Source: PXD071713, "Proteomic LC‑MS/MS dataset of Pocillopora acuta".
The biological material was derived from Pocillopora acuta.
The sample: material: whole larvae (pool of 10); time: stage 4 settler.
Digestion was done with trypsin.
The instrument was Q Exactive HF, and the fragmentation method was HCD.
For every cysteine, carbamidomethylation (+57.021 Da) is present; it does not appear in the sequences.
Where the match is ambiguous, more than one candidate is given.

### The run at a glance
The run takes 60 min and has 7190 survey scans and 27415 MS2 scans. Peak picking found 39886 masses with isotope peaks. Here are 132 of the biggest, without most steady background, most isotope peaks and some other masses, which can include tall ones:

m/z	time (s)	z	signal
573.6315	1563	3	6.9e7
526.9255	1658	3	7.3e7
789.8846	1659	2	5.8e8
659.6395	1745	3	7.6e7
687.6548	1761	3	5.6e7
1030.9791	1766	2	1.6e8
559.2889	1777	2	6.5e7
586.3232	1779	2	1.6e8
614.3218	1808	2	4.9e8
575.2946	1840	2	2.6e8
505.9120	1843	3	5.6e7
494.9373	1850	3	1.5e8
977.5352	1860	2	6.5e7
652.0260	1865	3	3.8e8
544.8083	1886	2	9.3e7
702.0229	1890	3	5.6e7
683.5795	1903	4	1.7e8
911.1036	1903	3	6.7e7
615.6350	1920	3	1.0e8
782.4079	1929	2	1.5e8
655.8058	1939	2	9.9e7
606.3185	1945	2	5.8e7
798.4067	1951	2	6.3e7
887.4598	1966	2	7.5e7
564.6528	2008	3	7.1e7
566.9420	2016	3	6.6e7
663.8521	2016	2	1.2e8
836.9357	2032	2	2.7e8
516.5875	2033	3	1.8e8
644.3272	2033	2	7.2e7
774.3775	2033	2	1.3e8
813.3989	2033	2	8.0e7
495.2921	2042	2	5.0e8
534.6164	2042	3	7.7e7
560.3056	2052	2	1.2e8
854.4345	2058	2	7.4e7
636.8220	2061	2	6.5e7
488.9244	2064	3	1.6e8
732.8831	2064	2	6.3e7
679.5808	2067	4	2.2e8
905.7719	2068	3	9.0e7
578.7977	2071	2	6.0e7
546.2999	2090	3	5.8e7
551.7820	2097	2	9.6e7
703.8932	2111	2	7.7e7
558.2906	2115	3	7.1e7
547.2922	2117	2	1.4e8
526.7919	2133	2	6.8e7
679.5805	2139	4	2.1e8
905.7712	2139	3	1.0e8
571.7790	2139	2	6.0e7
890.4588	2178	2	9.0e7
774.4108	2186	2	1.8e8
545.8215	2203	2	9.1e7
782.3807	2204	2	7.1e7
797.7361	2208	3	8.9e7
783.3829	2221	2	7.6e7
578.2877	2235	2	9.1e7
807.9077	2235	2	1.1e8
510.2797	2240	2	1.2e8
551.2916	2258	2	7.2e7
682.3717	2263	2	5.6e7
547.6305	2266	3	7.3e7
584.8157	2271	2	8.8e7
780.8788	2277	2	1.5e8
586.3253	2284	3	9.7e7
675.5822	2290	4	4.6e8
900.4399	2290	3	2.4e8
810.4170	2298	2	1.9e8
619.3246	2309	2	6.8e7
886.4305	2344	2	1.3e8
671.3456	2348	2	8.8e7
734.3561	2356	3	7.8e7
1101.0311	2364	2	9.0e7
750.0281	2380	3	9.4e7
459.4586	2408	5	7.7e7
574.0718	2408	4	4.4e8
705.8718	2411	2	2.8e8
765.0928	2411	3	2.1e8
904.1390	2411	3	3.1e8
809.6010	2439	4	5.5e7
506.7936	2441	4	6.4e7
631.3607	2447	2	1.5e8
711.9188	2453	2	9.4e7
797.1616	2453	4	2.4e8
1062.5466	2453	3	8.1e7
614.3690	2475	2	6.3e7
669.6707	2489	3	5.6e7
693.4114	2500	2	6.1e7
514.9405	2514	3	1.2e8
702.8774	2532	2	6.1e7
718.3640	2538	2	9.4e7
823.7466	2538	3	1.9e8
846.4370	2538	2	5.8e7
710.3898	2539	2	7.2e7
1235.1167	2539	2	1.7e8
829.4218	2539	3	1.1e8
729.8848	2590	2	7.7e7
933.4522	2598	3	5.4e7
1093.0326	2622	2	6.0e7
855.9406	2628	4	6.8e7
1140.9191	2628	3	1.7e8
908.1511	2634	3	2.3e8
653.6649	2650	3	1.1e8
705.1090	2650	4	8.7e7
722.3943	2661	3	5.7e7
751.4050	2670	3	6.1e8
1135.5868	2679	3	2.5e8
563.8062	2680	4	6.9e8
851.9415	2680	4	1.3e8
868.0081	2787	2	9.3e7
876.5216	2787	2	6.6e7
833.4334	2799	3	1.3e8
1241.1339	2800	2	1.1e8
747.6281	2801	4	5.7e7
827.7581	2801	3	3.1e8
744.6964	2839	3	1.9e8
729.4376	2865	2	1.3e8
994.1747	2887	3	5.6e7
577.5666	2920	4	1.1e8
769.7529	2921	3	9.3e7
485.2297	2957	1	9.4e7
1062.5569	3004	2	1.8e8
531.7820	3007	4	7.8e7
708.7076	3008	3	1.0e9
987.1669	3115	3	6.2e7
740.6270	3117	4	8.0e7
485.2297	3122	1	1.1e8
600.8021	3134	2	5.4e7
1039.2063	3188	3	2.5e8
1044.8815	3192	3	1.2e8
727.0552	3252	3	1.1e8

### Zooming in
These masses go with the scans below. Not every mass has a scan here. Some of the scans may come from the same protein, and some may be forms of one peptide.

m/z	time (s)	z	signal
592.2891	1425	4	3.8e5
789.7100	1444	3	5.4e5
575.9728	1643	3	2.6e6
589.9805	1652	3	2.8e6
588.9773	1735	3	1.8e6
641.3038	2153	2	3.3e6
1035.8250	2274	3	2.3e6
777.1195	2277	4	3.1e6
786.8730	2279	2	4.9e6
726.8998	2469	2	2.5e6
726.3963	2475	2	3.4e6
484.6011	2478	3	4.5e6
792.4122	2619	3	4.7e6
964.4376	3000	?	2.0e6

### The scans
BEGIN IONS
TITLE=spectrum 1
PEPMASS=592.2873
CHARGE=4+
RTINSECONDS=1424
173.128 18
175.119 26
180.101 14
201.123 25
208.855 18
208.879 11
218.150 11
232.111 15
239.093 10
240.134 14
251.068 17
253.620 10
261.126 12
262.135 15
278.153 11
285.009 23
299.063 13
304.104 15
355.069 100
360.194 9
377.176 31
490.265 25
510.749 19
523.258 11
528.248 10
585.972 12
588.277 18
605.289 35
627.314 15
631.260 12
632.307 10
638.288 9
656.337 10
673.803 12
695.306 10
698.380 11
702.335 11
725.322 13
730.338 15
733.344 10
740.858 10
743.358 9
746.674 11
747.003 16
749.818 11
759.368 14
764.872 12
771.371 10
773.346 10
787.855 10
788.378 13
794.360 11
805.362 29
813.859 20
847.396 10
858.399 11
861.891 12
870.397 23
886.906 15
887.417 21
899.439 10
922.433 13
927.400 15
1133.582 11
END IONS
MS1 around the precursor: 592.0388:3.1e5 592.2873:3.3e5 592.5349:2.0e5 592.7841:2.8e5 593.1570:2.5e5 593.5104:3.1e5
Sequences that fit:
1. KGEAHAYEGPRDEEGIVSYMK	0.90
Matched peaks: 253.620 (b(5)-NH3^2); 261.126 (y(2)-NH3); 262.135 (b(5)^2); 278.153 (y(2)); 523.258 (b(5)); 528.248 (y(4)); 627.314 (y(5)); 740.858 (y(13)^2); 746.674 (y(20)^3); 747.003 (y(20)^3+i); 805.362 (b(15)-NH3^2); 813.859 (b(15)^2); 861.891 (b(16)-NH3^2); 870.397 (b(16)^2); 886.906 (y(15)^2); 922.433 (y(16)^2)

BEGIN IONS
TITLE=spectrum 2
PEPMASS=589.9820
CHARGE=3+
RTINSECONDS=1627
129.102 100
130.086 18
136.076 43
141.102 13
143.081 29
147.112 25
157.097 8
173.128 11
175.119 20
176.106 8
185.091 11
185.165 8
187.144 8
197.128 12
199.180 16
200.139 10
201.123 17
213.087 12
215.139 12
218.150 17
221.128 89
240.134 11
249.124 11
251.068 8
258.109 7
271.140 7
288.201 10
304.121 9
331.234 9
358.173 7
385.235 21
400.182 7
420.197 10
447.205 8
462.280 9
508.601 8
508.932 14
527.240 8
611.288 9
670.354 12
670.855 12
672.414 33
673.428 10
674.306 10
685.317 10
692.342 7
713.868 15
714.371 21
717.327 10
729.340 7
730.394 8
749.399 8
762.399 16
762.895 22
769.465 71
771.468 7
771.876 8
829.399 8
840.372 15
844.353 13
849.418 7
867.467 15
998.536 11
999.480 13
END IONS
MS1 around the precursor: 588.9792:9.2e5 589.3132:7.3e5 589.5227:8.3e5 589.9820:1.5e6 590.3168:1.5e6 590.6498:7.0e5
Sequences that fit:
1. AAQELEKNDPPIMLAK	0.99
Matched peaks: 129.102 (y(1)-H2O); 130.086 (y(1)-NH3); 143.081 (b(2)); 147.112 (y(1)); 200.139 (y(2)-H2O); 201.123 (y(2)-NH3); 218.150 (y(2)); 271.140 (b(3)); 331.234 (y(3)); 358.173 (int. KND); 385.235 (y(7)^2); 400.182 (b(4)); 462.280 (y(4)); 672.414 (y(6)); 749.399 (y(13)^2); 769.465 (y(7)); 867.467 (y(8)-NH3); 998.536 (y(9)); 999.480 (b(9))

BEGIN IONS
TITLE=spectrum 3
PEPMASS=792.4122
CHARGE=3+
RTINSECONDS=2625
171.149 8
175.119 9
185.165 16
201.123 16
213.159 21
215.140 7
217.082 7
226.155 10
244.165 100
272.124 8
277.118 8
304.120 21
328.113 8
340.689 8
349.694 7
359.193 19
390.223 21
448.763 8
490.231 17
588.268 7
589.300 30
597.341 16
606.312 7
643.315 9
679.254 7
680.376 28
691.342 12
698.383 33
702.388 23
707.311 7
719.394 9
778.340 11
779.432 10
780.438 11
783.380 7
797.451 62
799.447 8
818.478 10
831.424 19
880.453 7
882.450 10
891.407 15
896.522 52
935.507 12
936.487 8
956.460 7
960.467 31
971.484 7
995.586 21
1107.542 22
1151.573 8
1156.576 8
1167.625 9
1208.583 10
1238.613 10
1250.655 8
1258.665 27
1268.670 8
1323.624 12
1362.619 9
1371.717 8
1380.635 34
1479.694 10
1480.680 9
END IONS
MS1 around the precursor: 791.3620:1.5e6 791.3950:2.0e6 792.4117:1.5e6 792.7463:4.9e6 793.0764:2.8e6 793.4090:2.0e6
Sequences that fit:
1. KNTGPVTVVVGDTFEEIVMDPK	0.99
Matched peaks: 185.165 (int. IV-CO); 201.123 (int. VT); 213.159 (int. IV); 217.082 (int. DT); 226.155 (y(2)-H2O); 244.165 (y(2)); 272.124 (int. VGD); 277.118 (int. FE); 340.689 (b(7)-H2O^2); 349.694 (b(7)^2); 359.193 (y(3)); 390.223 (b(8)-H2O^2); 448.763 (b(9)^2); 490.231 (y(4)); 589.300 (y(5)); 597.341 (b(6)); 680.376 (b(7)-H2O); 698.383 (b(7)); 702.388 (y(6)); 779.432 (b(8)-H2O); 797.451 (b(8)); 831.424 (y(7)); 896.522 (b(9)); 960.467 (y(8)); 995.586 (b(10)); 1107.542 (y(9)); 1167.625 (b(12)); 1208.583 (y(10)); 1250.655 (b(13)-H2O); 1268.670 (b(13)); 1323.624 (y(11)); 1362.619 (y(12)-H2O); 1380.635 (y(12)); 1479.694 (y(13))

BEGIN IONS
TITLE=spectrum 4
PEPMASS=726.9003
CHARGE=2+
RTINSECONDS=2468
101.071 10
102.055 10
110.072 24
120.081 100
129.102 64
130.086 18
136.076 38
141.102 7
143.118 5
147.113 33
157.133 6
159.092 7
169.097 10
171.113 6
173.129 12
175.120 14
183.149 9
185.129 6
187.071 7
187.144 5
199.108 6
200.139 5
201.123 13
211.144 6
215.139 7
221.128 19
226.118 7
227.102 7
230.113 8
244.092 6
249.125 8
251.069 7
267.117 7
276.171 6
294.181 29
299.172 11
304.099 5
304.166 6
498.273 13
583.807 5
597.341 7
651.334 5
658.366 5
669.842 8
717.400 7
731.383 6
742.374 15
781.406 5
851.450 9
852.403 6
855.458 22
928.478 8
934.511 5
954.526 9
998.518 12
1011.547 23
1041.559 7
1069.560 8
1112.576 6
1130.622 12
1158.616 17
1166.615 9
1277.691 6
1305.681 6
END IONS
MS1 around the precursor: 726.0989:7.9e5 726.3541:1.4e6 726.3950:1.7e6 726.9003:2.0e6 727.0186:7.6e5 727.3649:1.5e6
Sequences that fit:
1. ERDELVIVGFFK selected as M+1	0.98
Matched peaks: 102.055 (a(1)); 120.081 (immonium F); 129.102 (y(1)-H2O); 130.086 (y(1)-NH3); 147.113 (y(1)); 276.171 (y(2)-H2O); 294.181 (y(2)); 304.166 (int. VGF); 498.273 (y(4)); 597.341 (y(5)); 717.400 (p-H2O^2); 742.374 (b(6)); 855.458 (b(7)); 954.526 (b(8)); 1011.547 (b(9)); 1130.622 (a(10)); 1158.616 (b(10)); 1277.691 (a(11)); 1305.681 (b(11))

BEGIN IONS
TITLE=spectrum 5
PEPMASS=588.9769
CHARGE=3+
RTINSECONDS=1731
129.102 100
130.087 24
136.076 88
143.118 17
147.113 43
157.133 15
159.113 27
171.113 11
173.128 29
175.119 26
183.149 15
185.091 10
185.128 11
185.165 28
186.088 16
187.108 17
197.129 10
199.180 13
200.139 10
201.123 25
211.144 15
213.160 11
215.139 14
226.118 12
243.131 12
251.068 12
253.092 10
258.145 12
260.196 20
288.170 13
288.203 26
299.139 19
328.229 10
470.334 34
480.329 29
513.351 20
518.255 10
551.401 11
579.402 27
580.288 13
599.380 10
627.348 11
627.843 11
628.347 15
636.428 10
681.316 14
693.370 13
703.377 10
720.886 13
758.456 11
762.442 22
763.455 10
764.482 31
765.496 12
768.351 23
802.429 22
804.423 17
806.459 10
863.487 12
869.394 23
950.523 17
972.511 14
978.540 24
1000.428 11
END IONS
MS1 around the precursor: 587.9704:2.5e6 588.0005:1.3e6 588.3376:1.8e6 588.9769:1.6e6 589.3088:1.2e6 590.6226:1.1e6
Sequences that fit:
1. RIPLVGQMTSYDQQK selected as M+1	0.99
Matched peaks: 129.102 (y(1)-H2O); 130.087 (y(1)-NH3); 136.076 (immonium Y); 147.113 (y(1)); 175.119 (b(3)-H2O^2); 258.145 (y(2)-NH3); 480.329 (b(4)); 518.255 (y(4)); 551.401 (a(5)); 579.402 (b(5)); 636.428 (b(6)); 681.316 (y(5)); 764.482 (b(7)); 768.351 (y(6)); 804.423 (y(14)^2); 869.394 (y(7)); 978.540 (b(9)-H2O); 1000.428 (y(8))

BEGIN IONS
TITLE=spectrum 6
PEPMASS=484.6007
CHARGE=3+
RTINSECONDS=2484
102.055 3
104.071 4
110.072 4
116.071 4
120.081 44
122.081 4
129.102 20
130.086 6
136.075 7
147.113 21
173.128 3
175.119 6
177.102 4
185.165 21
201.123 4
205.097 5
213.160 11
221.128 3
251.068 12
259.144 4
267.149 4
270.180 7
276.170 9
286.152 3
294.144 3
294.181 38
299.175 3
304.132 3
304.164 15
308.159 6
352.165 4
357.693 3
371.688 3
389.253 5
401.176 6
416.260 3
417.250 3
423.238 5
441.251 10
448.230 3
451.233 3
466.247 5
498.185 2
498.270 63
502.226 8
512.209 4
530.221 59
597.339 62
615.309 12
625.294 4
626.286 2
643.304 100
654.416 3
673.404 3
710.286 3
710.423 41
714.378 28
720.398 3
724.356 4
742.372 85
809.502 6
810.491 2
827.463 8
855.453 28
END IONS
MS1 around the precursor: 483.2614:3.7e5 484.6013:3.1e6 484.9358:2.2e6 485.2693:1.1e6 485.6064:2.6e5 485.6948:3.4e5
Sequences that fit:
1. ERDELVIVGFFK	0.99
Matched peaks: 102.055 (a(1)); 120.081 (immonium F); 129.102 (y(1)-H2O); 130.086 (y(1)-NH3); 147.113 (y(1)); 177.102 (int. GF-CO); 185.165 (int. LV-CO); 205.097 (int. GF); 213.160 (int. LV); 221.128 (y(3)^2); 270.180 (int. IVG); 276.170 (y(2)-H2O); 286.152 (b(2)); 294.181 (y(2)); 299.175 (y(5)^2); 304.164 (int. VGF); 352.165 (int. GFF); 371.688 (b(6)^2); 401.176 (b(3)); 417.250 (int. IVGF); 423.238 (y(3)-H2O); 441.251 (y(3)); 451.233 (int. VGFF); 498.270 (y(4)); 502.226 (a(4)); 512.209 (b(4)-H2O); 530.221 (b(4)); 597.339 (y(5)); 615.309 (a(5)); 625.294 (b(5)-H2O); 626.286 (b(5)-NH3); 643.304 (b(5)); 710.423 (y(6)); 714.378 (a(6)); 724.356 (b(6)-H2O); 742.372 (b(6)); 809.502 (y(7)); 827.463 (a(7)); 855.453 (b(7))

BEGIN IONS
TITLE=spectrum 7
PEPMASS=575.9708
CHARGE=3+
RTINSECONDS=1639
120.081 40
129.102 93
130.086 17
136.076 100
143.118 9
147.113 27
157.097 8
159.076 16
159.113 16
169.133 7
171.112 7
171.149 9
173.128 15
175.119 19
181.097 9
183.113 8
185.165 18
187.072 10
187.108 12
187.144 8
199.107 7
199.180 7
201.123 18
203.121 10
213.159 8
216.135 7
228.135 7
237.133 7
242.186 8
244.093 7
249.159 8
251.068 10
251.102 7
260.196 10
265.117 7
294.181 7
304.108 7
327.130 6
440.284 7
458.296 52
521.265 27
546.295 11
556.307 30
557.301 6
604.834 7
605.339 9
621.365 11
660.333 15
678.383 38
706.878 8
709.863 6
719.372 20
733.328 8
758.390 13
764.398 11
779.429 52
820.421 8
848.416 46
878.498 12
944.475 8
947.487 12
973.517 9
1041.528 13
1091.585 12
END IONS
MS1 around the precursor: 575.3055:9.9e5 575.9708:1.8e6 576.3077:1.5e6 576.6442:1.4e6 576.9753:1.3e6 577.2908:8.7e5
Sequences that fit:
1. KLAQDYEVTGYPTLK	0.99
Matched peaks: 129.102 (y(1)-H2O); 130.086 (y(1)-NH3); 136.076 (immonium Y); 147.113 (y(1)); 159.076 (int. TG); 171.112 (int. PT-CO); 173.128 (int. VT-CO); 181.097 (int. PT-H2O); 183.113 (int. VT-H2O); 199.107 (int. PT); 201.123 (int. VT); 242.186 (b(2)); 244.093 (int. QD); 260.196 (y(2)); 440.284 (y(4)-H2O); 458.296 (y(4)); 556.307 (b(5)); 621.365 (y(5)); 678.383 (y(6)); 719.372 (b(6)); 779.429 (y(7)); 820.421 (a(7)); 848.416 (b(7)); 878.498 (y(8)); 947.487 (b(8))

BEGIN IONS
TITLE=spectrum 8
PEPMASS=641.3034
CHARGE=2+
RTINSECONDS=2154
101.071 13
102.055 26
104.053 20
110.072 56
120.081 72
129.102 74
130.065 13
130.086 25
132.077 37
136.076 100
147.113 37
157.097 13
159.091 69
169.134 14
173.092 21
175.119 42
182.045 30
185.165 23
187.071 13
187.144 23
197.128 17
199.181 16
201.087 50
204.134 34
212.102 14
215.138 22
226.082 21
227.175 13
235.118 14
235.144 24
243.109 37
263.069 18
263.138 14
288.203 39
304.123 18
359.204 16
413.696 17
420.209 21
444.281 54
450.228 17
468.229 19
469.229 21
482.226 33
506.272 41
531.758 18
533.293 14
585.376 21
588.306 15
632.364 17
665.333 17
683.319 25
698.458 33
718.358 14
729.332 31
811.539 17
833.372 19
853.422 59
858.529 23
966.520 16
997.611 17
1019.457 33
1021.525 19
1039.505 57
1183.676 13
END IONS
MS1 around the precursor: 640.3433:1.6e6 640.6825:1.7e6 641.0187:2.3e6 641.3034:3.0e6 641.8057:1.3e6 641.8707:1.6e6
Sequences that fit:
1. NQWGIVDYMR	0.99
Matched peaks: 101.071 (immonium Q); 104.053 (immonium M); 136.076 (immonium Y); 159.091 (immonium W); 175.119 (y(1)); 226.082 (b(2)-NH3); 243.109 (b(2)); 683.319 (y(5)); 853.422 (y(7)); 1039.505 (y(8))
Likely also present: VGEGEILLISPR, charge 2, m/z 641.87; its peaks: 157.097 (b(2)); 359.204 (y(3)); 585.376 (y(5)); 698.458 (y(6)); 811.539 (y(7)); 997.611 (y(9))

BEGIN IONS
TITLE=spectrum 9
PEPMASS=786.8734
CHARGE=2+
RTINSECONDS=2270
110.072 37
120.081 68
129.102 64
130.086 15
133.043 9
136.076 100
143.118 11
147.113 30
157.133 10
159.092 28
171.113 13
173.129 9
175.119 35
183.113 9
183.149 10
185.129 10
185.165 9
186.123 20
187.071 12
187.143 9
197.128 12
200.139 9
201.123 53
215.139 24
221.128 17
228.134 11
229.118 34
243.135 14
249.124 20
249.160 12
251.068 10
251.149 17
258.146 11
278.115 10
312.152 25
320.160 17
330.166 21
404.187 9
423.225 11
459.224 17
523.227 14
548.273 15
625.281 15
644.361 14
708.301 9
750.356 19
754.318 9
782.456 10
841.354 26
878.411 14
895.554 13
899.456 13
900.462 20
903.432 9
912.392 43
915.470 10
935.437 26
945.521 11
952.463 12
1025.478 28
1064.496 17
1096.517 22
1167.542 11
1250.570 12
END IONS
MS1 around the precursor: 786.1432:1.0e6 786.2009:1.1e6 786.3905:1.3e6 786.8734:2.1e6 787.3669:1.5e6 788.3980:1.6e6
Sequences that fit:
1. DITFAIASESDFEK	0.99
Matched peaks: 120.081 (immonium F); 129.102 (y(1)-H2O); 130.086 (y(1)-NH3); 147.113 (y(1)); 201.123 (a(2)); 229.118 (b(2)); 258.146 (y(2)-H2O); 312.152 (b(3)-H2O); 320.160 (int. TFA); 330.166 (b(3)); 423.225 (y(3)); 459.224 (b(4)-H2O); 548.273 (b(5)); 625.281 (y(5)); 754.318 (y(6)); 841.354 (y(7)); 912.392 (y(8)); 1025.478 (y(9)); 1096.517 (y(10))

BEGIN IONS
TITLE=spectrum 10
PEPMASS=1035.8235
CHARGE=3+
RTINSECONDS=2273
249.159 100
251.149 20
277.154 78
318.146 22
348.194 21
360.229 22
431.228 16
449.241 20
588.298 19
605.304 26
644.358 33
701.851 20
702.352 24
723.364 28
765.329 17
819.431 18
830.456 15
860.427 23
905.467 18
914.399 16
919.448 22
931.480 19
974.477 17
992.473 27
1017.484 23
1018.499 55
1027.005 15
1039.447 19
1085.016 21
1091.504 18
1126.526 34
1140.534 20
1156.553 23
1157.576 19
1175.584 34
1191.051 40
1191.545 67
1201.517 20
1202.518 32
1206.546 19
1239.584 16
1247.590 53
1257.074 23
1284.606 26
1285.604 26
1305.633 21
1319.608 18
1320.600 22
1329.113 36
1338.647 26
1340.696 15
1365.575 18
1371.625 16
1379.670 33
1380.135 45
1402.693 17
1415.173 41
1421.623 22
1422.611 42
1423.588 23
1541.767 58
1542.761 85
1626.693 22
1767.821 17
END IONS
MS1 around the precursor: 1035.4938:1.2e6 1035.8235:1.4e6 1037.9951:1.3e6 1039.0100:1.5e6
Sequences that fit:
1. LYATYLEANNDIRDDYPFAHTFDAAAK	0.99
Matched peaks: 249.159 (a(2)); 277.154 (b(2)); 348.194 (b(3)); 360.229 (y(4)); 431.228 (b(4)-H2O); 449.241 (b(4)); 588.298 (y(11)^2); 605.304 (y(6)-NH3); 723.364 (y(7)); 860.427 (y(8)); 919.448 (y(16)^2); 931.480 (y(9)); 1126.526 (y(20)^2); 1157.576 (y(11)-H2O); 1175.584 (y(11)); 1191.051 (y(21)^2); 1191.545 (y(21)^2+i); 1247.590 (y(22)^2); 1320.600 (y(23)-NH3^2); 1329.113 (y(23)^2); 1338.647 (y(12)); 1415.173 (y(25)^2); 1767.821 (b(15))

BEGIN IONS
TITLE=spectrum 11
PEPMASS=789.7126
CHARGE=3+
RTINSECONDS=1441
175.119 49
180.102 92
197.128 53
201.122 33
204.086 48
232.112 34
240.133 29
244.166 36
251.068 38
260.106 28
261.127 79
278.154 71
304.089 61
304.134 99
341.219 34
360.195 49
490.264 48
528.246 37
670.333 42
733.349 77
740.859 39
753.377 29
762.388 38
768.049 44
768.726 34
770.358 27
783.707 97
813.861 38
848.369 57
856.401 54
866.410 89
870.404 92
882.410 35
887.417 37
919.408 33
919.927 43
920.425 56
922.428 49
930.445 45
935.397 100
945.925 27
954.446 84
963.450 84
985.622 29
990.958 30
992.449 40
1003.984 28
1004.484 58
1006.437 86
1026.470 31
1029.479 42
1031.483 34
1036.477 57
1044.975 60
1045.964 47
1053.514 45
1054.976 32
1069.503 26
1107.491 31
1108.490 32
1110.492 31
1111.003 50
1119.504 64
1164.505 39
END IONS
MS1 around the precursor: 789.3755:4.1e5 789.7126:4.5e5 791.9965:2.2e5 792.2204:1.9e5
Sequences that fit:
1. KGEAHAYEGPRDEEGIVSYMK selected as M+1	0.99
Matched peaks: 261.127 (y(2)-NH3); 278.154 (y(2)); 528.246 (y(4)); 740.859 (y(13)^2); 783.707 (p-NH3^3); 813.861 (b(15)^2); 870.404 (b(16)^2); 919.927 (b(17)^2); 920.425 (b(17)^2+i); 922.428 (y(16)^2); 954.446 (b(18)-H2O^2); 963.450 (b(18)^2); 990.958 (y(17)^2); 1026.470 (y(18)^2); 1036.477 (b(19)-NH3^2); 1044.975 (b(19)^2); 1110.492 (b(20)^2); 1111.003 (y(20)-NH3^2); 1119.504 (y(20)^2)

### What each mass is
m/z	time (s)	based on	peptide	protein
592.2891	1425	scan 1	KGEAHAYEGPRDEEGIVSYMK	Protein disulfide-isomerase (A0A3M6TC53)
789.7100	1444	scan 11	KGEAHAYEGPRDEEGIVSYMK selected as M+1	Protein disulfide-isomerase (A0A3M6TC53)
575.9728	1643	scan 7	KLAQDYEVTGYPTLK	Protein disulfide-isomerase (A0A3M6TC53)
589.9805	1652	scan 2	AAQELEKNDPPIMLAK	Protein disulfide-isomerase (A0A3M6TC53)
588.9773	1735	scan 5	RIPLVGQMTSYDQQK selected as M+1	Protein disulfide-isomerase (A0A3M6TC53)
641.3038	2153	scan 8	NQWGIVDYMR	Protein disulfide-isomerase (A0A3M6TC53)
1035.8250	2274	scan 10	LYATYLEANNDIRDDYPFAHTFDAAAK	a variant or close relative of Protein disulfide-isomerase (A0A3M6TC53)
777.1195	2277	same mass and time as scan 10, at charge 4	LYATYLEANNDIRDDYPFAHTFDAAAK	a variant or close relative of Protein disulfide-isomerase (A0A3M6TC53)
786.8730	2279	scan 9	DITFAIASESDFEK	Protein disulfide-isomerase (A0A3M6TC53)
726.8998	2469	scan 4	ERDELVIVGFFK selected as M+1	Protein disulfide-isomerase (A0A3M6TC53)
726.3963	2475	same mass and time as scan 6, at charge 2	ERDELVIVGFFK	Protein disulfide-isomerase (A0A3M6TC53)
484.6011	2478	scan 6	ERDELVIVGFFK	Protein disulfide-isomerase (A0A3M6TC53)
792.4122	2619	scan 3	KNTGPVTVVVGDTFEEIVMDPK	Protein disulfide-isomerase (A0A3M6TC53)
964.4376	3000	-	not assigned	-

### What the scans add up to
- Scans 1, 2, 3, 4, 5, 6, 7, 8, 9, 10 and 11: 9 peptides of Protein disulfide-isomerase (pdam_00008148, A0A3M6TC53, Pocillopora damicornis) or of its close relatives.